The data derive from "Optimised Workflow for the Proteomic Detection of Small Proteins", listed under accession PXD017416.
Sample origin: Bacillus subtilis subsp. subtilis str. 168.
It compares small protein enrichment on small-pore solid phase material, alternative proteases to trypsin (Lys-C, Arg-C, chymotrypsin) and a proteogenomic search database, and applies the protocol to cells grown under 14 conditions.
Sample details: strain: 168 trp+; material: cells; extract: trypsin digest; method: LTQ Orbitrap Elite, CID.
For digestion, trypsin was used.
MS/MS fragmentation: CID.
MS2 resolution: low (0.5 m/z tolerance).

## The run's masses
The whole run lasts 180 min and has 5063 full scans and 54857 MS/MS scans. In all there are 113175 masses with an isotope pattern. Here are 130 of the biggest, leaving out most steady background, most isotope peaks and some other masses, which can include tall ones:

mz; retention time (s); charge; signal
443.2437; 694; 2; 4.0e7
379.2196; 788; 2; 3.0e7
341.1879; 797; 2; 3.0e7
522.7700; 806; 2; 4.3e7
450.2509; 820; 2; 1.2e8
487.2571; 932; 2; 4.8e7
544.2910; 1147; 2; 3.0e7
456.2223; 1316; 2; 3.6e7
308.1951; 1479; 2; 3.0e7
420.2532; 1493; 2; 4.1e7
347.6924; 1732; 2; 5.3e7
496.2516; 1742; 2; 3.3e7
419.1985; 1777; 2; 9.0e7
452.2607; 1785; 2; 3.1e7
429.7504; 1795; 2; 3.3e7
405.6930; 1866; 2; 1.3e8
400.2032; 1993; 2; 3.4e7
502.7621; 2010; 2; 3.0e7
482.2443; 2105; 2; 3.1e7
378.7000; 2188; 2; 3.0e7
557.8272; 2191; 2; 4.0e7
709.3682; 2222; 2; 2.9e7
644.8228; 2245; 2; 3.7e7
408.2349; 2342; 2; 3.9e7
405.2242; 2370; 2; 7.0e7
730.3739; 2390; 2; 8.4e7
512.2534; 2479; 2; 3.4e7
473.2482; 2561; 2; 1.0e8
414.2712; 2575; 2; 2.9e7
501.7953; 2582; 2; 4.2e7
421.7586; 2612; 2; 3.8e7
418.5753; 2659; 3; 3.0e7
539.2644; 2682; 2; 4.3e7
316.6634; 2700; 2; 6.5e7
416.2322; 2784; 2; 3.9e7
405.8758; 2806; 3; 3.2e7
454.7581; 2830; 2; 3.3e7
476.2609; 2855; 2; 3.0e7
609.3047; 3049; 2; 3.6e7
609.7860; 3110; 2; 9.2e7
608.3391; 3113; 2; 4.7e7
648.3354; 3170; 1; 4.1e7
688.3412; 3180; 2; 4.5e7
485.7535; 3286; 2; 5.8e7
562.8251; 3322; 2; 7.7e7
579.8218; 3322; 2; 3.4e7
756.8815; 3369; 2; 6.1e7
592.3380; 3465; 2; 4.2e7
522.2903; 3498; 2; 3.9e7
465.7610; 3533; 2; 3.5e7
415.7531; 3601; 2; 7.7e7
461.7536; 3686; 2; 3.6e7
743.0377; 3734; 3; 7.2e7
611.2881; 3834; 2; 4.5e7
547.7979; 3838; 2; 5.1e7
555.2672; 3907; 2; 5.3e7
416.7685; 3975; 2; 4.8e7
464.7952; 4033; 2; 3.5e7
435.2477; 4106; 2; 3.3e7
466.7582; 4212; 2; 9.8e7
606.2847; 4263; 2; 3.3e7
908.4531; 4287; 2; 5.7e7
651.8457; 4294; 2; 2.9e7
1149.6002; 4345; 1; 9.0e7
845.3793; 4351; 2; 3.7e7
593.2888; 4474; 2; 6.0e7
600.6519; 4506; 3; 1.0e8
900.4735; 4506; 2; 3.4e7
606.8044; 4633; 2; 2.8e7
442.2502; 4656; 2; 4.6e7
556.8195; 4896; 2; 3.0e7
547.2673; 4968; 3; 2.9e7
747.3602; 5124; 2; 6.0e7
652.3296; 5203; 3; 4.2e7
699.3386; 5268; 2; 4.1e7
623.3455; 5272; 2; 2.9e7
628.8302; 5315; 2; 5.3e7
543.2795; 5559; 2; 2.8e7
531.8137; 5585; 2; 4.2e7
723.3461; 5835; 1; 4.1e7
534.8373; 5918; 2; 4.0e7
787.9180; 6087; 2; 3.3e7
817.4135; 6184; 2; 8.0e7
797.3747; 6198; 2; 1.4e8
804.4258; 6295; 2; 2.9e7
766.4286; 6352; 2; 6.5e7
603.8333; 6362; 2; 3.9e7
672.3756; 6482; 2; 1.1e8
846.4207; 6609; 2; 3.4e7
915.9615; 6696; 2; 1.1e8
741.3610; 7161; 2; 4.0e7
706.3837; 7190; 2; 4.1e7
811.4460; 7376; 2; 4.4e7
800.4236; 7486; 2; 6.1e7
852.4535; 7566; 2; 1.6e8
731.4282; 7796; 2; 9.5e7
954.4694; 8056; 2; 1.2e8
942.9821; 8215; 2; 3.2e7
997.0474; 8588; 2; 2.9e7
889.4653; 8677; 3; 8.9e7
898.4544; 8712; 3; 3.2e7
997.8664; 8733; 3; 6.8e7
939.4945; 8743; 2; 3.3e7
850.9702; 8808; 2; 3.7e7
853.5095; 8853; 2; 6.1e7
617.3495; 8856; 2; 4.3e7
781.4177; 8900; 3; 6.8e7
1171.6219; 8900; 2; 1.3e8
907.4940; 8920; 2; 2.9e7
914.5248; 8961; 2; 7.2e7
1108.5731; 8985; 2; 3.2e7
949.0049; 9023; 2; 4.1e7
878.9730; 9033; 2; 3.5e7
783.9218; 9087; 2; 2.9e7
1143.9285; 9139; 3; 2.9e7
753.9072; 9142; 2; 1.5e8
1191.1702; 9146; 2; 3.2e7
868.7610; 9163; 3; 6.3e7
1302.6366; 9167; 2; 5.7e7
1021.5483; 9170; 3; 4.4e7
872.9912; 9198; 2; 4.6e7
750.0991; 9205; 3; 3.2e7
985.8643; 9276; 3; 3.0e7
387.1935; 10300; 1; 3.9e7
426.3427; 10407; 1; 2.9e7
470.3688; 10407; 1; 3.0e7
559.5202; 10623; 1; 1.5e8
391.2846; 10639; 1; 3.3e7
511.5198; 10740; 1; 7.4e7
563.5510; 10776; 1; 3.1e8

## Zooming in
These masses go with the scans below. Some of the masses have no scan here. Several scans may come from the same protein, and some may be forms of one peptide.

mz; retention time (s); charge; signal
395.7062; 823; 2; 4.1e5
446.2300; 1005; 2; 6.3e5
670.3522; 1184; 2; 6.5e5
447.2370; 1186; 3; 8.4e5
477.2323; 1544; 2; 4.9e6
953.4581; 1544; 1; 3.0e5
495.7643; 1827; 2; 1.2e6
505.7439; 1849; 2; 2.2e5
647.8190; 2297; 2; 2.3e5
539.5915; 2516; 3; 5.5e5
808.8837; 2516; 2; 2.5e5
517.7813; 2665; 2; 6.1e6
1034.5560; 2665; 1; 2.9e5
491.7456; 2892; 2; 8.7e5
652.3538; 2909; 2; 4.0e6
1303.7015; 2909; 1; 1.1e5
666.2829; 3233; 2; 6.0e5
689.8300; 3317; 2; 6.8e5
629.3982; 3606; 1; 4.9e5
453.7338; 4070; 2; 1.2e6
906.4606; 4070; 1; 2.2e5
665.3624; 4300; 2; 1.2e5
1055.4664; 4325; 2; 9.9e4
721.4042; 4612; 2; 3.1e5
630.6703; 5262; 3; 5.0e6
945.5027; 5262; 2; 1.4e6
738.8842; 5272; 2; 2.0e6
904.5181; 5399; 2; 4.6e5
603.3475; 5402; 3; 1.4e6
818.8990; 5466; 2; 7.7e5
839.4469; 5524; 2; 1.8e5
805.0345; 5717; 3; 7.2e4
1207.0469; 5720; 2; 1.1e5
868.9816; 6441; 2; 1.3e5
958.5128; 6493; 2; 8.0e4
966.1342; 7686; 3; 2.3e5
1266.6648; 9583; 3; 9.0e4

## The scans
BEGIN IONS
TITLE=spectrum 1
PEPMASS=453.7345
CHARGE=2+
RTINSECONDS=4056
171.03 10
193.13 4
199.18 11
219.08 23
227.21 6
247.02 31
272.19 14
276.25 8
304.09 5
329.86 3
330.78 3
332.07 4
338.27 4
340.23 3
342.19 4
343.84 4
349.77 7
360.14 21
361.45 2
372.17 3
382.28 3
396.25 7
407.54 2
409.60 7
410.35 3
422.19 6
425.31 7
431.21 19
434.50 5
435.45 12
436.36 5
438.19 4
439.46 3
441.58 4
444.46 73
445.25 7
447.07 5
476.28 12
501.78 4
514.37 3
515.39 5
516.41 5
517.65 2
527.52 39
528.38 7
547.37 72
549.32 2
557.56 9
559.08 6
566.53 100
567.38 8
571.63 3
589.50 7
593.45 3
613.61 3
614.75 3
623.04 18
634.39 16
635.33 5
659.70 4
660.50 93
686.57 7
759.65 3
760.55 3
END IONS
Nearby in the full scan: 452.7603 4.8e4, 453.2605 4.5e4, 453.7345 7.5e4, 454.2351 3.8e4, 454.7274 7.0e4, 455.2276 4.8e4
Fragment matches:
- 276.25: y2 +EK
- 476.28: y4 +SL
- 547.37: y5 +A
- 660.50: y6 +I
- 247.02: b2 +DM
- 360.14: b3 +I
- 431.21: b4 +A
- 342.19: b3-H2O
- 219.08: a2
- 444.46: prec-H2O++
Proposed sequence: DMIASLEK - very high, 99%

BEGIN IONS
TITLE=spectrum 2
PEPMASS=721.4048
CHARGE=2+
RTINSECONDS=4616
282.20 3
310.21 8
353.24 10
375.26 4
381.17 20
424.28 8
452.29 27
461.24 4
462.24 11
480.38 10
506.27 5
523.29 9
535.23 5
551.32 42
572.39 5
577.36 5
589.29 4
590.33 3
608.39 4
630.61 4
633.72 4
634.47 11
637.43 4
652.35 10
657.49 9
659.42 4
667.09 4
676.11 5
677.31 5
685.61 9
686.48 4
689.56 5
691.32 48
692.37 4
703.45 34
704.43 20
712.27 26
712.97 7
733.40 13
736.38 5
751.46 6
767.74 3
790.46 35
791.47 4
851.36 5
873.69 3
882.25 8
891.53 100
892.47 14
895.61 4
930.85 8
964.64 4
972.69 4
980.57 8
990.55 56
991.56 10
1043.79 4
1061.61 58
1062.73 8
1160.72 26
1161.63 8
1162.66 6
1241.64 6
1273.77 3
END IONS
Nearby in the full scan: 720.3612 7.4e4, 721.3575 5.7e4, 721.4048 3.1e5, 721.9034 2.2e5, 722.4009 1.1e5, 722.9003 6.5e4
Fragment matches:
- 375.26: y3 +ISR
- 462.24: y4 +S
- 577.36: y5 +D
- 691.32: y6 +N
- 790.46: y7 +V
- 891.53: y8 +T
- 990.55: y9 +V
- 1061.61: y10 +A
- 1160.72: y11 +V
- 1273.77: y12 +I
- 637.43: y12++
- 282.20: b3 +API
- 381.17: b4 +V
- 452.29: b5 +A
- 551.32: b6 +V
- 652.35: b7 +T
- 751.46: b8 +V
- 980.57: b10 +ND
- 634.47: b7-H2O
- 733.40: b8-H2O
- 353.24: a4
- 424.28: a5
- 523.29: a6
- 712.27: prec-H2O++
- 692.37: y6 isotope
- 791.47: y7 isotope
- 892.47: y8 isotope
- 991.56: y9 isotope
- 1062.73: y10 isotope
- 1161.63: y11 isotope
Proposed sequence: APIVAVTVNDSISR - very high, 99%

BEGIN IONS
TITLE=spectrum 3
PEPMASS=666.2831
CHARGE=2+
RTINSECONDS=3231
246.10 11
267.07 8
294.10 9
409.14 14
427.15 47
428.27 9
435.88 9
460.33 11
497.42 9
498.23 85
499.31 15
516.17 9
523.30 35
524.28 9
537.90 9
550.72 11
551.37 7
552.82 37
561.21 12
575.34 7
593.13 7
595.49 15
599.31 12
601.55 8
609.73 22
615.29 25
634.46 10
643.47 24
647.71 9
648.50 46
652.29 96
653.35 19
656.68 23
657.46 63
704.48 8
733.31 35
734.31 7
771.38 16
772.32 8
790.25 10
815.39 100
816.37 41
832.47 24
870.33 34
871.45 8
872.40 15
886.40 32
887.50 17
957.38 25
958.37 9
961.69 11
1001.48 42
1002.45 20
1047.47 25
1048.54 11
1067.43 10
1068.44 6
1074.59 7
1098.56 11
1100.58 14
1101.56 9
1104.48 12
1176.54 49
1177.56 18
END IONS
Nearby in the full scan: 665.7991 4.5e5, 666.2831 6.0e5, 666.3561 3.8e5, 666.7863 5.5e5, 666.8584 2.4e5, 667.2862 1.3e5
Fragment matches:
- 561.21: y4
- 733.31: y6 +GD
- 870.33: y7 +H
- 435.88: y7++
- 957.38: y8 +S
- 1104.48: y9 +F
- 552.82: y9++
- 609.73: y10++ +N
- 599.31: b5
- 771.38: b7 +GD
- 1047.47: b9 +FE
- 1176.54: b10 +E
- 657.46: prec-H2O++
- 734.31: y6 isotope
- 772.32: b7 isotope
- 871.45: y7 isotope
- 958.37: y8 isotope
- 1048.54: b9 isotope
- 1177.56: b10 isotope
Proposed sequence: LNFSHGDFEEH - high, 90%

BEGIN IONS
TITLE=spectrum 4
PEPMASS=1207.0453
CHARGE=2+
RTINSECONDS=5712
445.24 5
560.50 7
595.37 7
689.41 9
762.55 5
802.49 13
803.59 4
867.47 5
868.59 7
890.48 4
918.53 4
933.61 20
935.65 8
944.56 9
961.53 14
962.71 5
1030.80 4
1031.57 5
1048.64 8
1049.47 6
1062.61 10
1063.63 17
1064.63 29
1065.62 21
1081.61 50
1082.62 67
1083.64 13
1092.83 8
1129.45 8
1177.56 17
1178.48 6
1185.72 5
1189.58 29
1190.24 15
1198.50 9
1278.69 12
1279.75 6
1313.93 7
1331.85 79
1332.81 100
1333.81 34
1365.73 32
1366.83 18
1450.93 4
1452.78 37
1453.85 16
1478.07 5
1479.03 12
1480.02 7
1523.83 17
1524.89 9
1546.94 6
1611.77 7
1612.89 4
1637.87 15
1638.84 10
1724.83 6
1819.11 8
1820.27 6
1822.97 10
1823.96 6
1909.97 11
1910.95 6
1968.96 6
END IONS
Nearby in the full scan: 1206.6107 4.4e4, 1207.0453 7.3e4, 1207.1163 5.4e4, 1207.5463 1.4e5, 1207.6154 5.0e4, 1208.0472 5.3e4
Fragment matches:
- 445.24: y4
- 560.50: y5 +D
- 689.41: y6 +E
- 802.49: y7 +L
- 933.61: y8 +M
- 1062.61: y9 +E
- 1177.56: y10 +D
- 1278.69: y11 +T
- 1365.73: y12 +S
- 1452.78: y13 +S
- 1523.83: y14 +A
- 762.55: y14++
- 1637.87: y15 +N
- 1822.97: y17 +GQ
- 1909.97: y18 +S
- 1129.45: y21++ +FAE
- 890.48: b9
- 961.53: b10 +A
- 1048.64: b11 +S
- 1611.77: b16
- 1724.83: b17 +L
- 1968.96: b19 +ED
- 944.56: b10-NH3
- 1031.57: b11-NH3
- 803.59: y7 isotope
- 962.71: b10 isotope
- 1049.47: b11 isotope
- 1178.48: y10 isotope
- 1279.75: y11 isotope
- 1366.83: y12 isotope
- 1453.85: y13 isotope
- 1524.89: y14 isotope
- 1612.89: b16 isotope
- 1638.84: y15 isotope
- 1823.96: y17 isotope
- 1910.95: y18 isotope
Proposed sequence: GVFAESGQNASSTDEMLEDAVQK - very high, 99%

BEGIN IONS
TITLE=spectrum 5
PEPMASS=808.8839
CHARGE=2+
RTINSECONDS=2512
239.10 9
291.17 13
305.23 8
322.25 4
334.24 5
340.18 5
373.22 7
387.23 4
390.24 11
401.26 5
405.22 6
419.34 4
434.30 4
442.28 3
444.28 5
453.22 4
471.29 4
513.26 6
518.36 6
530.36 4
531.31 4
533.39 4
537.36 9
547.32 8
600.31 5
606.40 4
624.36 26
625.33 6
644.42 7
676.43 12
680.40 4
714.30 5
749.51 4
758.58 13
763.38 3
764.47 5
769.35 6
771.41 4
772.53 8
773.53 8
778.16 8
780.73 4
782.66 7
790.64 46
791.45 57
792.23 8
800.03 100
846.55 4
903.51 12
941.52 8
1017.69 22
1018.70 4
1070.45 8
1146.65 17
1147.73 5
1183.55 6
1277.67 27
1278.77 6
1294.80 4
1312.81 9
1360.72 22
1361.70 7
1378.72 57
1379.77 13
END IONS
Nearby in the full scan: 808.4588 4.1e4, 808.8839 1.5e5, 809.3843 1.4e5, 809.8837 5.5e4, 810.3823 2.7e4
Fragment matches:
- 305.23: y3 +TGK
- 434.30: y4 +E
- 547.32: y5 +L
- 676.43: y6 +E
- 846.55: y8 +GI
- 903.51: y9 +G
- 1017.69: y10 +N
- 1146.65: y11 +E
- 1277.67: y12 +M
- 1378.72: y13 +T
- 758.58: y14++ +H
- 239.10: b2 +TH
- 340.18: b3 +T
- 471.29: b4 +M
- 600.31: b5 +E
- 714.30: b6 +N
- 771.41: b7 +G
- 941.52: b9 +GI
- 1070.45: b10 +E
- 1183.55: b11 +L
- 1312.81: b12 +E
- 530.36: y5-NH3
- 772.53: y7-NH3
- 1360.72: y13-H2O
- 322.25: b3-H2O
- 453.22: b4-H2O
- 800.03: prec-H2O++
- 1018.70: y10 isotope
- 1147.73: y11 isotope
- 1278.77: y12 isotope
- 1379.77: y13 isotope
Proposed sequence: THTMENGGIELETGK - very high, 99%

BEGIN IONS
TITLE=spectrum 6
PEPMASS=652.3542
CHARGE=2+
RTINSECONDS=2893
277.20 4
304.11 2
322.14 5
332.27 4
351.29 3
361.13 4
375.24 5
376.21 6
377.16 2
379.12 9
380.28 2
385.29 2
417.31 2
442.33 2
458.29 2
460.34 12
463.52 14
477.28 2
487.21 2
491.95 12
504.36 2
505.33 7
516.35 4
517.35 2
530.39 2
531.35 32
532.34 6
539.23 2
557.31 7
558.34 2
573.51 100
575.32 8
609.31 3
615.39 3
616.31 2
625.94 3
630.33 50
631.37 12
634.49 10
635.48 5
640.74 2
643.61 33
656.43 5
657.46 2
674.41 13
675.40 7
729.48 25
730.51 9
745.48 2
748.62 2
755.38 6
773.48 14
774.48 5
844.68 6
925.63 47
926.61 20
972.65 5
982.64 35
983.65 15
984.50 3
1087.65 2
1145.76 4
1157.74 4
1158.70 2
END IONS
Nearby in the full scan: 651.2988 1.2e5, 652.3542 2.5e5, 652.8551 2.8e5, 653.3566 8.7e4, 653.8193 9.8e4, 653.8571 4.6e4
Fragment matches:
- 332.27: y3 +NAK
- 460.34: y4 +Q
- 531.35: y5 +A
- 630.33: y6 +V
- 729.48: y7 +V
- 925.63: y9 +PV
- 463.52: y9++
- 982.64: y10 +G
- 491.95: y10++
- 1145.76: y11 +Y
- 573.51: y11++
- 322.14: b3 +SAY
- 379.12: b4 +G
- 575.32: b6 +PV
- 674.41: b7 +V
- 773.48: b8 +V
- 972.65: b10 +AQ
- 1157.74: b12 +NA
- 442.33: y4-H2O
- 361.13: b4-H2O
- 458.29: b5-H2O
- 557.31: b6-H2O
- 656.43: b7-H2O
- 755.38: b8-H2O
- 351.29: a4
- 643.61: prec-H2O++
- 380.28: b4 isotope
- 532.34: y5 isotope
- 631.37: y6 isotope
- 657.46: b7-H2O isotope
- 675.40: b7 isotope
- 730.51: y7 isotope
- 774.48: b8 isotope
- 926.61: y9 isotope
- 983.65: y10 isotope
- 1158.70: b12 isotope
Proposed sequence: SAYGPVVVAQNAK - very high, 99%

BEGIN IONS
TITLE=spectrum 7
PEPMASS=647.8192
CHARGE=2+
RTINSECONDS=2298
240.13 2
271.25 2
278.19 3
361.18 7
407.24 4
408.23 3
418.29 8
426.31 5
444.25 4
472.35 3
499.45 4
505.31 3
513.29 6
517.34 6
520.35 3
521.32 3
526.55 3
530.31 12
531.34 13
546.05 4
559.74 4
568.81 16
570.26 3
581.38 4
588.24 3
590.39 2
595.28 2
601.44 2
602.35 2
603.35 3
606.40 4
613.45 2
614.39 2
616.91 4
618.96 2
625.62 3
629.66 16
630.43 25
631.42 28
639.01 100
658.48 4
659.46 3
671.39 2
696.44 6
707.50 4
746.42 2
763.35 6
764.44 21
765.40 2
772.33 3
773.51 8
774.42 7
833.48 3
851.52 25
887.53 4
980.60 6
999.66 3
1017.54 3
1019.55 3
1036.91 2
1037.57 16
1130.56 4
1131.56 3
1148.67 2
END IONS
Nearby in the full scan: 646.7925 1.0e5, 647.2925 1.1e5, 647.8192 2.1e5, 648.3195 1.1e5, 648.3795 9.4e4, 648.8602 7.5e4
Fragment matches:
- 278.19: y2 +MK
- 505.31: y4 +NL
- 606.40: y5 +T
- 707.50: y6 +T
- 764.44: y7 +G
- 851.52: y8 +S
- 980.60: y9 +E
- 1037.57: y10 +G
- 568.81: y11++ +V
- 444.25: b5
- 531.34: b6 +S
- 588.24: b7 +G
- 1017.54: b11
- 1148.67: b12 +M
- 746.42: y7-H2O
- 833.48: y8-H2O
- 1019.55: y10-H2O
- 240.13: b3-H2O
- 513.29: b6-H2O
- 570.26: b7-H2O
- 671.39: b8-H2O
- 772.33: b9-H2O
- 887.53: b10-NH3
- 1130.56: b12-H2O
- 639.01: prec-H2O++
- 765.40: y7 isotope
Proposed sequence: GTVGESGTTNLMK - very high, 99%

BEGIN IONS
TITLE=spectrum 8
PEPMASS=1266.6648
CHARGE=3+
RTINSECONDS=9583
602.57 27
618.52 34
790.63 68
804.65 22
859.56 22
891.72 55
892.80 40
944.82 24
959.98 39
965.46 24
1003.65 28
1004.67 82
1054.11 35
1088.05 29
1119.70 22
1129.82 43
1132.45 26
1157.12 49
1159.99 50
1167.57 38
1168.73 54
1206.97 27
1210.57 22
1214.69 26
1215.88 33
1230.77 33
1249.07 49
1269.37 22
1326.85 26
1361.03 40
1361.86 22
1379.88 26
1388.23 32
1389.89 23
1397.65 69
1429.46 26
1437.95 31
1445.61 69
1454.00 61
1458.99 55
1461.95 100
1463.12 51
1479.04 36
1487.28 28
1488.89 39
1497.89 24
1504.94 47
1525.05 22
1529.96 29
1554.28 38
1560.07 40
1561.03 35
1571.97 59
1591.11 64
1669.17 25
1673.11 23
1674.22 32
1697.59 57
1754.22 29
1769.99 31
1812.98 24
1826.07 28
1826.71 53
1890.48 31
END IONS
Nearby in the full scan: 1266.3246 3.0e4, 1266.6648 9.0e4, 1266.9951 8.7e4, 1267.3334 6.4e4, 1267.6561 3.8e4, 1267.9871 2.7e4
Fragment matches:
- 618.52: y6
- 1129.82: y11
- 1214.69: b11
- 965.46: b18++
- 1697.59: b32++
- 1826.07: b35++ +DAA
- 1269.37: b24-H2O++
Proposed sequence: ISVTYEGLVHDVEQGSTILLDDGLIGLEVLDVDAAK via the M+1 peak - low, 40%

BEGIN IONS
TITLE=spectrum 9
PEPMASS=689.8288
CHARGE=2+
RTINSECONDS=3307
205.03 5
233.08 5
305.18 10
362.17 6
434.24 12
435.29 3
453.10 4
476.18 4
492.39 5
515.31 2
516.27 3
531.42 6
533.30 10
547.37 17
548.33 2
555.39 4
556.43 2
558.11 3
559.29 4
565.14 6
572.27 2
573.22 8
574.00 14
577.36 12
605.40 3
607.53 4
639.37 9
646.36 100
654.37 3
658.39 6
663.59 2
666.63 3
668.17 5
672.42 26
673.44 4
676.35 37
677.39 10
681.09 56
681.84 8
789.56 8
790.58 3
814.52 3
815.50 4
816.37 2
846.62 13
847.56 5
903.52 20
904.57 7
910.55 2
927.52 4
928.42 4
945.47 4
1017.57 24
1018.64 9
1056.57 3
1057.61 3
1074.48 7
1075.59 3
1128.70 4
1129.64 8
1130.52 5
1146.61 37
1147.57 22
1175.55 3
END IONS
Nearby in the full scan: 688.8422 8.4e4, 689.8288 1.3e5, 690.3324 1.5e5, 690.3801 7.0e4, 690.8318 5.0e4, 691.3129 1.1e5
Relative to scan 5, this peptide measures about 238.11 Da lighter. Shared peaks include that scan's y3, y4, y5, y6, y8, y9, y10 and y11. Moved by the same mass: that scan's b4 to 233.08 (b2 here), b5 to 362.17 (b3 here), b6 to 476.18 (b4 here), b7 to 533.30 (b5 here), b11 to 945.47 (b9 here).
Fragment matches:
- 305.18: y3 +TGK
- 434.24: y4 +E
- 547.37: y5 +L
- 676.35: y6 +E
- 789.56: y7 +I
- 846.62: y8 +G
- 903.52: y9 +G
- 1017.57: y10 +N
- 1146.61: y11 +E
- 574.00: y11++
- 639.37: y12++ +M
- 233.08: b2 +TM
- 362.17: b3 +E
- 476.18: b4 +N
- 533.30: b5 +G
- 945.47: b9
- 1074.48: b10 +E
- 1175.55: b11 +T
- 658.39: y6-H2O
- 1129.64: y11-NH3
- 515.31: b5-H2O
- 516.27: b5-NH3
- 572.27: b6-H2O
- 573.22: b6-NH3
- 814.52: b8-H2O
- 927.52: b9-H2O
- 928.42: b9-NH3
- 1056.57: b10-H2O
- 681.09: prec-H2O++
- 435.29: y4 isotope
- 548.33: y5 isotope
- 677.39: y6 isotope
- 790.58: y7 isotope
- 847.56: y8 isotope
- 904.57: y9 isotope
- 1018.64: y10 isotope
- 1075.59: b10 isotope
- 1130.52: y11-NH3 isotope
- 1147.57: y11 isotope
Proposed sequence: TMENGGIELETGK - very high, 99%

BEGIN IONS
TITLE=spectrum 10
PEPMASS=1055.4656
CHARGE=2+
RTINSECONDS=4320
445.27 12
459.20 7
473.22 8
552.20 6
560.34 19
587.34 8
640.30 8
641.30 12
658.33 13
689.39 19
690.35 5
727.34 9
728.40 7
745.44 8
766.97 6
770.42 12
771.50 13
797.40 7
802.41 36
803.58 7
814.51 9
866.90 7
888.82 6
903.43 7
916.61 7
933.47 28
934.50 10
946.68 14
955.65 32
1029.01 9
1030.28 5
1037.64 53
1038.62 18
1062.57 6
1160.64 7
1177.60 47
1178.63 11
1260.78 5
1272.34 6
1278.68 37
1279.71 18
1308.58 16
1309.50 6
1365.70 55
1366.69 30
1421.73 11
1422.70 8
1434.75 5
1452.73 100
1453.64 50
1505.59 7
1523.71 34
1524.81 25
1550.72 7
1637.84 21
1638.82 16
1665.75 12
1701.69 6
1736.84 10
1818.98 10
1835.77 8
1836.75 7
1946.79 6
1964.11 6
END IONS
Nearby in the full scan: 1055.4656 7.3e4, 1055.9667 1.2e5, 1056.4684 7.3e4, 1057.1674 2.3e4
Relative to scan 4, the neutral mass is about 303.16 Da lighter. Recurring here: scan 4's y7, y9, y10, y11, y12, y13, y14 and y15. Shifted by that mass: that scan's b9 to 587.34 (b6 here), b10 to 658.33 (b7 here), b11 to 745.44 (b8 here), b16 to 1308.58 (b13 here), b17 to 1421.73 (b14 here).
Fragment matches:
- 560.34: y5
- 689.39: y6 +E
- 802.41: y7 +L
- 1062.57: y9 +EM
- 1177.60: y10 +D
- 1278.68: y11 +T
- 1365.70: y12 +S
- 1452.73: y13 +S
- 1523.71: y14 +A
- 1637.84: y15 +N
- 955.65: y18++ +SGQ
- 473.22: b5
- 587.34: b6 +N
- 658.33: b7 +A
- 745.44: b8 +S
- 1308.58: b13
- 1421.73: b14 +L
- 1550.72: b15 +E
- 1665.75: b16 +D
- 1736.84: b17 +A
- 1835.77: b18 +V
- 1260.78: y11-H2O
- 1434.75: y13-H2O
- 1505.59: y14-H2O
- 946.68: y18-H2O++
- 640.30: b7-H2O
- 641.30: b7-NH3
- 727.34: b8-H2O
- 814.51: b9-H2O
- 1946.79: b19-NH3
- 445.27: y4 or a5
- 933.47: b10 or y8
- 690.35: y6 isotope
- 803.58: y7 isotope
- 1178.63: y10 isotope
- 1279.71: y11 isotope
- 1309.50: b13 isotope
- 1366.69: y12 isotope
- 1422.70: b14 isotope
- 1453.64: y13 isotope
- 1524.81: y14 isotope
- 1638.82: y15 isotope
- 1836.75: b18 isotope
Proposed sequence: AESGQNASSTDEMLEDAVQK - very high, 99%

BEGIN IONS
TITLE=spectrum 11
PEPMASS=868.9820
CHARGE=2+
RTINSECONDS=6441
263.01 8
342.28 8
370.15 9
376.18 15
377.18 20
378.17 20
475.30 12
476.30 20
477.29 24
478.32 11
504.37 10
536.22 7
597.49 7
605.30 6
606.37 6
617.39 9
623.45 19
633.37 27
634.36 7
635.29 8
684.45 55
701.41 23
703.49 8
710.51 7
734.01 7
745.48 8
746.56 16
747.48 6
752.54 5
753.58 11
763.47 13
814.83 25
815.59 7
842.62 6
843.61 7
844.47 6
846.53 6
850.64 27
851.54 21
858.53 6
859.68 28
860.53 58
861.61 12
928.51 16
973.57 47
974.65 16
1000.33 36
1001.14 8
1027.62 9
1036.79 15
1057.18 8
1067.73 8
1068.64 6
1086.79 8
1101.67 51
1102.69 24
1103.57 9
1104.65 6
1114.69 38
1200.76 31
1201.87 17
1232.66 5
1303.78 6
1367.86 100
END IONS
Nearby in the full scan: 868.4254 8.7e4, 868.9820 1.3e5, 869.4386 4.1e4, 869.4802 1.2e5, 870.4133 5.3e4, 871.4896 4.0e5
Fragment matches:
- 701.41: y6
- 928.51: y8 +NL
- 1027.62: y9 +V
- 1114.69: y10 +S
- 1367.86: y13 +PGV
- 734.01: y14++ +V
- 370.15: b4
- 623.45: b7 +PGV
- 710.51: b8 +S
- 1036.79: b11 +VNL
- 1303.78: b14 +PGI
- 605.30: b7-H2O
- 342.28: a4
- 684.45: y13++ or y6-NH3
Proposed sequence: GVNVPGVSVNLPGITE(cam)K - moderate, 65% / GVNVPGVSVNLPGITEK(cam) - very low, 5%
The site of the modification is ambiguous.

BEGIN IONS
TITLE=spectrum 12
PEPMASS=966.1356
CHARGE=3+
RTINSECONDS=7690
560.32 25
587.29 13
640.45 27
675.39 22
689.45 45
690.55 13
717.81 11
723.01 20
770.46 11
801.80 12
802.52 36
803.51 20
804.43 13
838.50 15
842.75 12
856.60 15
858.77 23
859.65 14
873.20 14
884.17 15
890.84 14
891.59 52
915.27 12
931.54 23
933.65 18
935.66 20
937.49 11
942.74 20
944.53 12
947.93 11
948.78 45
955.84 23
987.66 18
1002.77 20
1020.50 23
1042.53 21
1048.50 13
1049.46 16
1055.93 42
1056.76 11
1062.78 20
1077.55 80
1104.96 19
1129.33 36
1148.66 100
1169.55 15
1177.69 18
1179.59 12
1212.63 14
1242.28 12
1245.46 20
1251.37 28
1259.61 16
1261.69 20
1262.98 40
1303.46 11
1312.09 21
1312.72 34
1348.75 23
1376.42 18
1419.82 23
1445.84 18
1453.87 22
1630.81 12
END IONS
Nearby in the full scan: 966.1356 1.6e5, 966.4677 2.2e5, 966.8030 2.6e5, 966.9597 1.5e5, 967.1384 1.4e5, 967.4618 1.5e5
Compared with scan 4, this peptide measures about 483.31 Da heavier. Recurring here: scan 4's y5, y6, y7, y8, y9, y10 and y21++.
Fragment matches:
- 560.32: y5
- 689.45: y6 +E
- 802.52: y7 +L
- 933.65: y8 +M
- 1062.78: y9 +E
- 1177.69: y10 +D
- 955.84: y18++
- 1055.93: y20++ +AE
- 1129.33: y21++ +F
- 640.45: b7
- 858.77: b9 +FA
- 987.66: b10 +E
- 1259.61: b13 +SGQ
- 723.01: b15++ +NA
- 1104.96: b22++
- 1312.09: b26++
- 1261.69: y11-NH3
- 690.55: y6 isotope
- 803.51: y7 isotope
- 859.65: b9 isotope
Proposed sequence: LALVSGVFAESGQNASSTDEMLEDAVQK - high, 90%

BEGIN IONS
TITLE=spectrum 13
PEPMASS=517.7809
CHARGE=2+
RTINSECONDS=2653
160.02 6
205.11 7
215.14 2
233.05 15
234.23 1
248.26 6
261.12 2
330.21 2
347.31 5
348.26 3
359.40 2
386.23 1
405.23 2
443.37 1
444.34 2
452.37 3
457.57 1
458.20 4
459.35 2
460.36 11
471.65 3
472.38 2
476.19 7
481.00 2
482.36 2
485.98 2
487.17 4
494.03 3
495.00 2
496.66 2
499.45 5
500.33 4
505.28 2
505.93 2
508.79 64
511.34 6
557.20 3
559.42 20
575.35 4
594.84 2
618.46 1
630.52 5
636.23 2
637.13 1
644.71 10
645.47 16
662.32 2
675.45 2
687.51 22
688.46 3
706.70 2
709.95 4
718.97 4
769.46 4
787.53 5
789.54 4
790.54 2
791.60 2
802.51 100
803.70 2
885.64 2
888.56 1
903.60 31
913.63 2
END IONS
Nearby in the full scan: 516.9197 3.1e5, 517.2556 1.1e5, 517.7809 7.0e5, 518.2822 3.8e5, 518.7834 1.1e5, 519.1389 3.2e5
Fragment matches:
- 248.26: y2 +TK
- 347.31: y3 +V
- 460.36: y4 +L
- 559.42: y5 +V
- 630.52: y6 +A
- 687.51: y7 +G
- 802.51: y8 +D
- 903.60: y9 +T
- 452.37: y9++
- 233.05: b2 +MT
- 476.19: b5 +DGA
- 575.35: b6 +V
- 787.53: b8 +LV
- 888.56: b9 +T
- 885.64: y9-H2O
- 330.21: b3-H2O
- 458.20: b5-H2O
- 769.46: b8-H2O
- 205.11: a2
- 508.79: prec-H2O++
- 459.35: b5-H2O isotope
- 803.70: y8 isotope
Proposed sequence: MTDGAVLVTK - very high, 99%

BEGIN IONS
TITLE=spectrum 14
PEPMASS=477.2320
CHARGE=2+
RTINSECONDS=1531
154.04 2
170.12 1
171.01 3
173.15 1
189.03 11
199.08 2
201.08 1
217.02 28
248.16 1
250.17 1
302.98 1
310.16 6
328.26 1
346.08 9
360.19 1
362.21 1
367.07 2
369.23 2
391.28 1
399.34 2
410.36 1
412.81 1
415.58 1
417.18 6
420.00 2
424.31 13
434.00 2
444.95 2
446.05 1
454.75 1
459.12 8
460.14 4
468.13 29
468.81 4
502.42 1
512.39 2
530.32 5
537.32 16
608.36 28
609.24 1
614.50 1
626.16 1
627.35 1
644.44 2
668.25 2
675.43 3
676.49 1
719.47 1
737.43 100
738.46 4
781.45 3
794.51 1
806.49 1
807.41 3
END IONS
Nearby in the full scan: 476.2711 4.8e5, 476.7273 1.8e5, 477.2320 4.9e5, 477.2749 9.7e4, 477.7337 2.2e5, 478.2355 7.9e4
Fragment matches:
- 310.16: y2 +YK
- 424.31: y3 +N
- 537.32: y4 +L
- 608.36: y5 +A
- 737.43: y6 +E
- 434.00: y7++ +E
- 217.02: b2 +SE
- 346.08: b3 +E
- 417.18: b4 +A
- 530.32: b5 +L
- 807.41: b7 +NY
- 189.03: a2
- 468.13: prec-H2O++
- 609.24: y5 isotope
- 738.46: y6 isotope
Proposed sequence: SEEALNYK - very high, 99%

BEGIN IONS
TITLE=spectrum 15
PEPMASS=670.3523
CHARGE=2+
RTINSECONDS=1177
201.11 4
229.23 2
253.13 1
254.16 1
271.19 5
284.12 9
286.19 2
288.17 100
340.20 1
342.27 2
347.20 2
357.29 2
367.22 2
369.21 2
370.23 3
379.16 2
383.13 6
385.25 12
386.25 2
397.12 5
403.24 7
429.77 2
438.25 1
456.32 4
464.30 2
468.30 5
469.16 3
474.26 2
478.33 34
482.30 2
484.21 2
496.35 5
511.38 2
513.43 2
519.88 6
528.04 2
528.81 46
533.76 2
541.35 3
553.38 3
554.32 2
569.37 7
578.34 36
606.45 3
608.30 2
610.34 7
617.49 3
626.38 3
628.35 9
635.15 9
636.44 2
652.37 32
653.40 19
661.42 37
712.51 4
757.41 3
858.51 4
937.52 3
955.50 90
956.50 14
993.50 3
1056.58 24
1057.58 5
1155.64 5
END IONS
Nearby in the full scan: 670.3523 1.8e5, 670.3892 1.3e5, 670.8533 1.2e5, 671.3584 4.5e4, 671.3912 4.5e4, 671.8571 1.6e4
Fragment matches:
- 347.20: y3 +TAR
- 484.21: y4 +H
- 541.35: y5 +G
- 628.35: y6 +S
- 757.41: y7 +E
- 858.51: y8 +T
- 429.77: y8++
- 955.50: y9 +P
- 478.33: y9++
- 1056.58: y10 +T
- 528.81: y10++
- 1155.64: y11 +V
- 578.34: y11++
- 635.15: y12++ +I
- 284.12: b3 +AIV
- 385.25: b4 +T
- 482.30: b5 +P
- 712.51: b7 +TE
- 993.50: b10 +SGH
- 610.34: y6-H2O
- 937.52: y9-H2O
- 569.37: y11-H2O++
- 367.22: b4-H2O
- 464.30: b5-H2O
- 661.42: prec-H2O++
- 386.25: b4 isotope
- 956.50: y9 isotope
- 1057.58: y10 isotope
Proposed sequence: AIVTPTESGHTAR - very high, 99%

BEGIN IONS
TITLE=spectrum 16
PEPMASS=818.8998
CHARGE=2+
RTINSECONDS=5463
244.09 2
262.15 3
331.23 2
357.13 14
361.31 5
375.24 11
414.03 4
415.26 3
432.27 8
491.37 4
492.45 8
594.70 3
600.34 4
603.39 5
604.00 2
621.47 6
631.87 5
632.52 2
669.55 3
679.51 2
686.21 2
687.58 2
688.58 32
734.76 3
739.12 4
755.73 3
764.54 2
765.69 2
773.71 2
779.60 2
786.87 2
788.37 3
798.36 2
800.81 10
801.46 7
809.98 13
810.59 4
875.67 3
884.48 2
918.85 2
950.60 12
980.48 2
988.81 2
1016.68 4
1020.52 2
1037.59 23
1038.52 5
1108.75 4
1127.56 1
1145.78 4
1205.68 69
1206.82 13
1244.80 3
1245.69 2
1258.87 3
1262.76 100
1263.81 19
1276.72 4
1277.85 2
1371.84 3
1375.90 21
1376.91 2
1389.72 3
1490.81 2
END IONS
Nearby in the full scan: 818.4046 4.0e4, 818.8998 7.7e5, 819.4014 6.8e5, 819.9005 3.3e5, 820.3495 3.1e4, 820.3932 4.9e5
Fragment matches:
- 361.31: y3 +LTK
- 492.45: y4 +M
- 621.47: y5 +E
- 950.60: y8 +ESI
- 1037.59: y9 +S
- 1108.75: y10 +A
- 1205.68: y11 +P
- 1262.76: y12 +G
- 631.87: y12++
- 1375.90: y13 +I
- 688.58: y13++
- 739.12: y14++ +T
- 262.15: b2 +C(cam)T
- 375.24: b3 +I
- 432.27: b4 +G
- 600.34: b6 +PA
- 1016.68: b10
- 1276.72: b12 +EM
- 1389.72: b13 +L
- 1490.81: b14 +T
- 1244.80: y12-H2O
- 244.09: b2-H2O
- 357.13: b3-H2O
- 798.36: b8-H2O
- 1127.56: b11-H2O
- 1371.84: b13-H2O
- 788.37: a8
- 809.98: prec-H2O++
- 1038.52: y9 isotope
- 1206.82: y11 isotope
- 1263.81: y12 isotope
- 1277.85: b12 isotope
- 1376.91: y13 isotope
Proposed sequence: C(cam)TIGPASESIEMLTK - very high, 99%

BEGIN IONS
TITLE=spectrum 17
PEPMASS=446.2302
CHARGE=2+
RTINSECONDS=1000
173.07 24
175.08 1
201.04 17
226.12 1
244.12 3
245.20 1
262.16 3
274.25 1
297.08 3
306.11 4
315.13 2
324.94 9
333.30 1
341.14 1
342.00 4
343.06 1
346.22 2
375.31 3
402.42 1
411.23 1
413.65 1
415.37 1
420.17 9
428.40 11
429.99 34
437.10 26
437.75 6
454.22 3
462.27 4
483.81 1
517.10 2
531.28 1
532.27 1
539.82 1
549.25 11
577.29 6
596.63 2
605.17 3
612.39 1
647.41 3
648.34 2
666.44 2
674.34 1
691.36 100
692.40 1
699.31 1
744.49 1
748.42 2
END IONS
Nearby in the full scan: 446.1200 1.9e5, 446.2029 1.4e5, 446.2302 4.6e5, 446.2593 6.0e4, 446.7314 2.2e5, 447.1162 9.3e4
Against scan 2, the neutral mass is about 550.35 Da lighter. The peaks in common include scan 2's y3, y4, y5 and y6. Moved by the same mass: that scan's b8 to 201.04 (b2 here).
Fragment matches:
- 262.16: y2 +SR
- 375.31: y3 +I
- 462.27: y4 +S
- 577.29: y5 +D
- 691.36: y6 +N
- 346.22: y6++
- 201.04: b2 +TV
- 315.13: b3 +N
- 244.12: y2-H2O
- 297.08: b3-H2O
- 173.07: a2
- 437.10: prec-H2O++
- 692.40: y6 isotope
Proposed sequence: TVNDSISR - very high, 99%

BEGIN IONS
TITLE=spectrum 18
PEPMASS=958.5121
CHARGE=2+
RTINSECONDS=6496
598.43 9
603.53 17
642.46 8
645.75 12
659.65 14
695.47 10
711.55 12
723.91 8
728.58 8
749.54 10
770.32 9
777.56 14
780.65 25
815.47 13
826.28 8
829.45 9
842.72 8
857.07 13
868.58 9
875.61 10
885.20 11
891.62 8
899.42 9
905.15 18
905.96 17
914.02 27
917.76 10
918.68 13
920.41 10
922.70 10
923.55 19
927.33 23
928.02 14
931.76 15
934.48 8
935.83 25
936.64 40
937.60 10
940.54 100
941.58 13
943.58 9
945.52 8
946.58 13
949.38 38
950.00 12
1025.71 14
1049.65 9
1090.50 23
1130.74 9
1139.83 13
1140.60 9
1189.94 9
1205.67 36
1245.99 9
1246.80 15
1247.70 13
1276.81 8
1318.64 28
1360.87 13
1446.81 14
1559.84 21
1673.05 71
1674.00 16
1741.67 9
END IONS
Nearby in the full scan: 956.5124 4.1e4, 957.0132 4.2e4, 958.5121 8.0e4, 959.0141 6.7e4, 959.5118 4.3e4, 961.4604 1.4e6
Fragment matches:
- 598.43: y5
- 711.55: y6 +I
- 1025.71: y9 +AQD
- 1139.83: y10 +N
- 1276.81: y11 +H
- 777.56: b6
- 891.62: b7 +N
- 1090.50: b9 +AQ
- 1205.67: b10 +D
- 603.53: b10++
- 1318.64: b11 +I
- 1446.81: b12 +Q
- 723.91: b12++
- 1559.84: b13 +I
- 780.65: b13++
- 1673.05: b14 +I
- 945.52: b8-NH3
- 749.54: a6
- 934.48: a8
- 949.38: prec-H2O++
- 1674.00: b14 isotope
Proposed sequence: (+26)-ELLEEHNAQDIQIIPK - moderate, 75%

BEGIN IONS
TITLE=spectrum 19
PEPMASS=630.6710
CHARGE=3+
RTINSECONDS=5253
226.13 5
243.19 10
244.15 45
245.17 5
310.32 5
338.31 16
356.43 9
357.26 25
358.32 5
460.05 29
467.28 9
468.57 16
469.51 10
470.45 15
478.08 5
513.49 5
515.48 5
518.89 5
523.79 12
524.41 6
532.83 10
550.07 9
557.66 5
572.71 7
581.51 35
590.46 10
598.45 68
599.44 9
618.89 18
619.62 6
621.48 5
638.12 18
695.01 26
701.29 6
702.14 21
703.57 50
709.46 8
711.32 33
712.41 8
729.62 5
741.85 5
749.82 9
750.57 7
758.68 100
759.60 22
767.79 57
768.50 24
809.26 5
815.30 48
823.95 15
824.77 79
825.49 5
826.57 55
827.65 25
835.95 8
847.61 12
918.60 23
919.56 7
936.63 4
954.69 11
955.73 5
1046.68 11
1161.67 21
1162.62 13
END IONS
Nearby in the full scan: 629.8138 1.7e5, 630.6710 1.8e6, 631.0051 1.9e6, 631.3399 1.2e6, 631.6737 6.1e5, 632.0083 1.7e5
Fragment matches:
- 244.15: y2 +PK
- 357.26: y3 +I
- 470.45: y4 +I
- 598.45: y5 +Q
- 826.57: y7 +DI
- 954.69: y8 +Q
- 478.08: y8++
- 513.49: y9++ +A
- 703.57: y12++ +EHN
- 824.77: y14++ +LE
- 550.07: y14+++
- 243.19: b2 +EL
- 532.83: b9++
- 590.46: b10++ +D
- 823.95: b14++
- 338.31: b3-H2O
- 467.28: b4-H2O
- 523.79: b9-H2O++
- 581.51: b10-H2O++
- 356.43: y6++ or b3
- 711.32: b12++ or y6
- 767.79: y13++ or b13++
- 358.32: y3 isotope
- 599.44: y5 isotope
- 827.65: y7 isotope
- 955.73: y8 isotope
Proposed sequence: ELLEEHNAQDIQIIPK - very high, 99%

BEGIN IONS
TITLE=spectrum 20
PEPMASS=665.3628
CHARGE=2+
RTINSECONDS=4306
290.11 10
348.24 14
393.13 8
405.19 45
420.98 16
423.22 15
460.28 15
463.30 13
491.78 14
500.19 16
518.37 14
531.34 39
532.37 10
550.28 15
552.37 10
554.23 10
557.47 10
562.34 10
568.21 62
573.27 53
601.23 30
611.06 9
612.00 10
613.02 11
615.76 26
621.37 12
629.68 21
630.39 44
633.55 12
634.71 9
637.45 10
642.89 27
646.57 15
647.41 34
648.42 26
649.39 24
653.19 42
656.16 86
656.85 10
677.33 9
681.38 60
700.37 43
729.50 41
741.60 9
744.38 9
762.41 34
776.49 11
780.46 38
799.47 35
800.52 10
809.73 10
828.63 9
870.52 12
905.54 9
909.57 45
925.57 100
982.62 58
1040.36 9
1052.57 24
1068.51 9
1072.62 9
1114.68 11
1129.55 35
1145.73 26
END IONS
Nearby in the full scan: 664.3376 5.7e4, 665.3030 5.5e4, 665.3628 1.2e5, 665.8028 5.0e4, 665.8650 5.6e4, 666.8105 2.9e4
Against scan 6, this peptide measures about 26.02 Da heavier. Shared peaks include scan 6's y6, y7, y9, y9++, y10, y10++, y11 and y11++. Moved by the same mass: scan 6's b3 to 348.24, b4 to 405.19, b6 to 601.23, b7 to 700.37, b8 to 799.47.
Fragment matches:
- 460.28: y4
- 531.34: y5 +A
- 630.39: y6 +V
- 729.50: y7 +V
- 828.63: y8 +V
- 925.57: y9 +P
- 463.30: y9++
- 982.62: y10 +G
- 491.78: y10++
- 1145.73: y11 +Y
- 573.27: y11++
- 348.24: b3 +(+26)-SAY
- 405.19: b4 +G
- 601.23: b6 +PV
- 700.37: b7 +V
- 799.47: b8 +V
- 870.52: b9 +A
- 656.16: prec-H2O++
- 532.37: y5 isotope
- 800.52: b8 isotope
Proposed sequence: (+26)-SAYGPVVVAQNAK - high, 85%

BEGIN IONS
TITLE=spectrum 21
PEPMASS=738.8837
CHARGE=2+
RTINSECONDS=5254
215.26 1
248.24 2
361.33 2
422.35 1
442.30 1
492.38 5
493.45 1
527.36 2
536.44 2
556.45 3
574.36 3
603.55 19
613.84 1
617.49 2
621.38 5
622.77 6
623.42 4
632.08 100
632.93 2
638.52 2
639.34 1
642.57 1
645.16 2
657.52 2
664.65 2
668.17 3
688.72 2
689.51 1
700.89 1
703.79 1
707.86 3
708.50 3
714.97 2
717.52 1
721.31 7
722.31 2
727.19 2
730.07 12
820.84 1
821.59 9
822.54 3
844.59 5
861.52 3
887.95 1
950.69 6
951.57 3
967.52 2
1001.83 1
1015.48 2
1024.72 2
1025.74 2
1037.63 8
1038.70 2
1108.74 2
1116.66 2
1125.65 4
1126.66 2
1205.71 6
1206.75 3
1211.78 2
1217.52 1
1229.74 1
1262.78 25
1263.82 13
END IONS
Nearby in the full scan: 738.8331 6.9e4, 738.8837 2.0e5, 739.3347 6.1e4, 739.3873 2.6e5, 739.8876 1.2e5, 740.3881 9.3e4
Compared with scan 16, the neutral mass is about 160.03 Da lighter. Recurring here: scan 16's y5, y8, y9, y10, y11, y12, y12++ and y13++. Moved by the same mass: scan 16's b12 to 1116.66 (b11 here), b13 to 1229.74 (b12 here).
Fragment matches:
- 492.38: y4
- 621.38: y5 +E
- 821.59: y7 +SI
- 950.69: y8 +E
- 1037.63: y9 +S
- 1108.74: y10 +A
- 1205.71: y11 +P
- 603.55: y11++
- 1262.78: y12 +G
- 632.08: y12++
- 688.72: y13++ +I
- 1116.66: b11
- 1229.74: b12 +L
- 730.07: prec-H2O++
- 493.45: y4 isotope
- 822.54: y7 isotope
- 951.57: y8 isotope
- 1038.70: y9 isotope
- 1206.75: y11 isotope
- 1263.82: y12 isotope
Proposed sequence: TIGPASESIEMLTK - very high, 99%

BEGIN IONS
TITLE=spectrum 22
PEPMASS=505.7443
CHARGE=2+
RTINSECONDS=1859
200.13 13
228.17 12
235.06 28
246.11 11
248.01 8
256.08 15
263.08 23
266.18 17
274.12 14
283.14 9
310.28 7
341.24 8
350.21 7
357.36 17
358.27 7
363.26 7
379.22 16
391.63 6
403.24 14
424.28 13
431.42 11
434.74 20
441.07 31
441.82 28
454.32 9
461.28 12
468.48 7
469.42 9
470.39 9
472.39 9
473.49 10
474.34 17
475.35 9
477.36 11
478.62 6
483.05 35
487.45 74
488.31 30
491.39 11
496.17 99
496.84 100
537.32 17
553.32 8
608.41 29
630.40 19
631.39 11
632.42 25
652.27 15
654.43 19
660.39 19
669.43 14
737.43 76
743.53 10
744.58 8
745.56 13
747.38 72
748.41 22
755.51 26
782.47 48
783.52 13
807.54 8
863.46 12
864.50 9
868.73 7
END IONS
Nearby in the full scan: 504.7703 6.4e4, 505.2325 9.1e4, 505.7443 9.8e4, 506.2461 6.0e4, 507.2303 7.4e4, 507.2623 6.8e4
Relative to scan 14, the neutral mass is about 57.02 Da heavier. Shared peaks include that scan's y2, y3, y4, y5 and y6. Shifted by that mass: that scan's b2 to 274.12, b3 to 403.24, b4 to 474.34.
Fragment matches:
- 310.28: y2 +YK
- 424.28: y3 +N
- 537.32: y4 +L
- 608.41: y5 +A
- 737.43: y6 +E
- 274.12: b2 +(cam)-SE
- 403.24: b3 +E
- 474.34: b4 +A
- 256.08: b2-H2O
- 246.11: a2
- 496.84: prec-H2O++
Proposed sequence: (cam)-SEEALNYK - moderate, 65%

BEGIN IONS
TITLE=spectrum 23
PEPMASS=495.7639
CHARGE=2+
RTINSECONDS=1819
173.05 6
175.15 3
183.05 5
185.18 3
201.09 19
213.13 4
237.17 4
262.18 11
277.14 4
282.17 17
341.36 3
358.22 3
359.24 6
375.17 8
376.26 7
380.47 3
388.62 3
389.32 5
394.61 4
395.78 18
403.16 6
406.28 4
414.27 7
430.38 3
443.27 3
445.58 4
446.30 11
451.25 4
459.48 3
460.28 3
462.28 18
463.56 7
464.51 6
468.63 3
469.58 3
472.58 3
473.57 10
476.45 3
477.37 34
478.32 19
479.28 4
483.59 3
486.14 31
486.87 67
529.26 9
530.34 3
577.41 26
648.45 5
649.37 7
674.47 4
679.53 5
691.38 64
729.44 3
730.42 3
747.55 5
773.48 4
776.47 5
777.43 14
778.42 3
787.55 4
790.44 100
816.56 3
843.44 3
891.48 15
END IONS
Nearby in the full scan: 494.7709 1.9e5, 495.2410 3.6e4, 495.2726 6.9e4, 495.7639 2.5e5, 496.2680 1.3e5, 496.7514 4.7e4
Relative to scan 17, the neutral mass is about 99.07 Da heavier. Shared peaks include scan 17's y2, y3, y4, y5 and y6. Shifted by that mass, divided by the ion's charge: that scan's b3 to 414.27 (b4 here), y6++ to 395.78 (y7++ here).
Fragment matches:
- 175.15: y1 +R
- 262.18: y2 +S
- 375.17: y3 +I
- 462.28: y4 +S
- 577.41: y5 +D
- 691.38: y6 +N
- 790.44: y7 +V
- 395.78: y7++
- 891.48: y8 +T
- 446.30: y8++
- 201.09: b2 +VT
- 414.27: b4 +VN
- 529.26: b5 +D
- 729.44: b7 +SI
- 816.56: b8 +S
- 358.22: y3-NH3
- 773.48: y7-NH3
- 183.05: b2-H2O
- 282.17: b3-H2O
- 486.87: prec-H2O++
- 530.34: b5 isotope
Proposed sequence: VTVNDSISR - very high, 99%

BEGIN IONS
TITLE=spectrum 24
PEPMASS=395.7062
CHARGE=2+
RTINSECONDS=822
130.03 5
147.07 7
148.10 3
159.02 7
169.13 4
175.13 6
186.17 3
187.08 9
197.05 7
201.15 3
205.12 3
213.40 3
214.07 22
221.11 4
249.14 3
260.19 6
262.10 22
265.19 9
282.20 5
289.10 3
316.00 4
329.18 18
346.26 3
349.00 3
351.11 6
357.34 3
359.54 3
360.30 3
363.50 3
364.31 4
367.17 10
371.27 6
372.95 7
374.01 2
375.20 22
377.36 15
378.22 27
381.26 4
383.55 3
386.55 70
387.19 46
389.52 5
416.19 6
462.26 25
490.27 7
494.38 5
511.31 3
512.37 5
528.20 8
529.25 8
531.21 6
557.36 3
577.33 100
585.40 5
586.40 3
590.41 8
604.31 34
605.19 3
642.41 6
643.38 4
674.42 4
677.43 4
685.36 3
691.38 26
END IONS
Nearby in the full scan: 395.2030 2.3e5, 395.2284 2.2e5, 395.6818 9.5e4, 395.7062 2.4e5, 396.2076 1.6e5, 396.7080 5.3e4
Compared with scan 17, this peptide measures about 101.05 Da lighter. The peaks in common include scan 17's y2, y3, y4, y5 and y6. Shifted by that mass: scan 17's b3 to 214.07 (b2 here).
Fragment matches:
- 175.13: y1 +R
- 262.10: y2 +S
- 375.20: y3 +I
- 462.26: y4 +S
- 577.33: y5 +D
- 691.38: y6 +N
- 214.07: b2 +VN
- 329.18: b3 +D
- 416.19: b4 +S
- 529.25: b5 +I
- 197.05: b2-NH3
- 511.31: b5-H2O
- 186.17: a2
- 386.55: prec-H2O++
Proposed sequence: VNDSISR - very high, 99%

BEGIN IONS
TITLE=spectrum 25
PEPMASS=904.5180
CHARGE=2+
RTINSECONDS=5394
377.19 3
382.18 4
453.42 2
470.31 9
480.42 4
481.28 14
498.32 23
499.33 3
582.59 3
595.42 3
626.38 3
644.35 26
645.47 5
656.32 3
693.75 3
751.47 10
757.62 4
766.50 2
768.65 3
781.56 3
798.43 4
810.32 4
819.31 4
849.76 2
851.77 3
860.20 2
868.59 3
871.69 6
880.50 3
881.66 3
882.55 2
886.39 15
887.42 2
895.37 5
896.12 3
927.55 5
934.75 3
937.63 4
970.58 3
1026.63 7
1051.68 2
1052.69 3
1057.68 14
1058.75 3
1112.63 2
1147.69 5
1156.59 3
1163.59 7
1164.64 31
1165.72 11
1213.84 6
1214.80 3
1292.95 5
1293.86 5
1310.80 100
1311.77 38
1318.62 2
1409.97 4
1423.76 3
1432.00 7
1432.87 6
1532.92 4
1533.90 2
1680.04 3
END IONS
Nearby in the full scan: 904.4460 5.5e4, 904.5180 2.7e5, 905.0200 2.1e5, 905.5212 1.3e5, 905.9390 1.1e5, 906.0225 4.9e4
Fragment matches:
- 377.19: y3 +TEK
- 644.35: y6 +PGI
- 757.62: y7 +L
- 871.69: y8 +N
- 970.58: y9 +V
- 1057.68: y10 +S
- 1156.59: y11 +V
- 1213.84: y12 +G
- 1310.80: y13 +P
- 1409.97: y14 +V
- 1680.04: y17 +GVN
- 498.32: b5
- 595.42: b6 +P
- 751.47: b8 +GV
- 937.63: b10 +SV
- 1051.68: b11 +N
- 1164.64: b12 +L
- 1318.62: b14 +PG
- 1432.00: b15 +I
- 1532.92: b16 +T
- 626.38: y6-H2O
- 1293.86: y13-NH3
- 382.18: b4-NH3
- 480.42: b5-H2O
- 481.28: b5-NH3
- 1147.69: b12-NH3
- 470.31: a5
- 499.33: b5 isotope
- 645.47: y6 isotope
- 1058.75: y10 isotope
- 1165.72: b12 isotope
- 1214.80: y12 isotope
- 1311.77: y13 isotope
- 1432.87: b15 isotope
- 1533.90: b16 isotope
Proposed sequence: KGVNVPGVSVNLPGITEK - very high, 99%

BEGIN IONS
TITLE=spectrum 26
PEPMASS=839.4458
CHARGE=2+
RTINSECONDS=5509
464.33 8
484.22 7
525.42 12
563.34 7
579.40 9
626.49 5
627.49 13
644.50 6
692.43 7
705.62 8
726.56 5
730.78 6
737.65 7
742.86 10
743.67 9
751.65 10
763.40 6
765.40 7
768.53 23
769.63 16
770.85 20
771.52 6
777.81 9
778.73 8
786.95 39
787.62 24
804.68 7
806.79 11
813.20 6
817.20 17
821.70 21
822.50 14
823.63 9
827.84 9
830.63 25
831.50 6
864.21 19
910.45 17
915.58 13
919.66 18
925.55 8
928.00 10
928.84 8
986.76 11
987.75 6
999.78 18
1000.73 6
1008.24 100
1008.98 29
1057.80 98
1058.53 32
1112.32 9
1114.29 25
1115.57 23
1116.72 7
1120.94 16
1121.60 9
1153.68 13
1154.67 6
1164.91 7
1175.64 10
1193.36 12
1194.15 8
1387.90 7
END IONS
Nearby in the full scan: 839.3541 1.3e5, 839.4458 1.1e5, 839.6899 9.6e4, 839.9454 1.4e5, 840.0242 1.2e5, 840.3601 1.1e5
Fragment matches:
- 563.34: y6
- 692.43: y7 +E
- 763.40: y8 +A
- 910.45: y9 +F
- 1153.68: y12 +SGV
- 525.42: b5
- 768.53: b8 +SGV
- 915.58: b9 +F
- 986.76: b10 +A
- 1115.57: b11 +E
- 1387.90: b14 +SGQ
- 786.95: b16++ +NA
- 751.65: b15++ or b8-NH3
- 830.63: prec-H2O++
- 987.75: b10 isotope
- 1116.72: b11 isotope
- 1154.67: y12 isotope
Proposed sequence: KLALVSGVFAESGQNAS - very high, 99%

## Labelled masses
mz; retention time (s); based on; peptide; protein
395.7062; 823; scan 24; VNDSISR; pyk
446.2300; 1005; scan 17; TVNDSISR; pyk
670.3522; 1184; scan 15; AIVTPTESGHTAR; pyk
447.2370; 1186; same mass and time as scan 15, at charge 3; AIVTPTESGHTAR; pyk
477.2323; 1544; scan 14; SEEALNYK; pyk
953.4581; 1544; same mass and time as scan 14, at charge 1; SEEALNYK; pyk
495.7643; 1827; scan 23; VTVNDSISR; pyk
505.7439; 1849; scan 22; (cam)-SEEALNYK (uncertain); pyk, if the peptide is right
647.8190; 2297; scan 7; GTVGESGTTNLMK; pyk
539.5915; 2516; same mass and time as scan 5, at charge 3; THTMENGGIELETGK; pyk
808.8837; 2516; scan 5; THTMENGGIELETGK; pyk
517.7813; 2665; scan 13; MTDGAVLVTK; pyk
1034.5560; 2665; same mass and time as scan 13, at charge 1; MTDGAVLVTK; pyk
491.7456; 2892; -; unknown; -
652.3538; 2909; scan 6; SAYGPVVVAQNAK; pyk
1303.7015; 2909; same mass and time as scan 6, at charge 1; SAYGPVVVAQNAK; pyk
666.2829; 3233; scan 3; LNFSHGDFEEH; pyk
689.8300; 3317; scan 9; TMENGGIELETGK; pyk
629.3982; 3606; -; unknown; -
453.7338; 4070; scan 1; DMIASLEK; pyk
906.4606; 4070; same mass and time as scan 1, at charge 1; DMIASLEK; pyk
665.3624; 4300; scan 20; (+26)-SAYGPVVVAQNAK; pyk
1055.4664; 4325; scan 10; AESGQNASSTDEMLEDAVQK; pyk
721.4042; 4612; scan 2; APIVAVTVNDSISR; pyk
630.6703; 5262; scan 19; ELLEEHNAQDIQIIPK; pyk
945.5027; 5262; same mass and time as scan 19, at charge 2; ELLEEHNAQDIQIIPK; pyk
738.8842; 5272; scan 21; TIGPASESIEMLTK; pyk
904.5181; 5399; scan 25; KGVNVPGVSVNLPGITEK; pyk
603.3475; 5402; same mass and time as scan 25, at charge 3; KGVNVPGVSVNLPGITEK; pyk
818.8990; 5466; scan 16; C(cam)TIGPASESIEMLTK; pyk
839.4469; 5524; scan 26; KLALVSGVFAESGQNAS; pyk
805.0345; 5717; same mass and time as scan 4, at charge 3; GVFAESGQNASSTDEMLEDAVQK; pyk
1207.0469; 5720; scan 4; GVFAESGQNASSTDEMLEDAVQK; pyk
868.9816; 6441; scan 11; GVNVPGVSVNLPGITE(cam)K (uncertain); pyk, if the peptide is right
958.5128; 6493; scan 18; (+26)-ELLEEHNAQDIQIIPK (uncertain); pyk, if the peptide is right
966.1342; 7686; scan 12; LALVSGVFAESGQNASSTDEMLEDAVQK; pyk
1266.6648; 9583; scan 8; ISVTYEGLVHDVEQGSTILLDDGLIGLEVLDVDAAK via the M+1 peak (only a guess); pyk, if the peptide is right

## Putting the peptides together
- Scans 1, 2, 3, 4, 5, 6, 7, 9, 10, 12, 13, 14, 15, 16, 17, 19, 20, 21, 23, 24, 25 and 26: 21 peptides of Pyruvate kinase (pyk, P80885). These scans cover residues 8-22, 33-43, 74-88, 156-173, 205-220, 335-342, 375-387, 396-438, 456-468, 486-498, 504-513 and 518-525 of its 585 residues. Scans 8, 11, 18 and 22 may belong here too.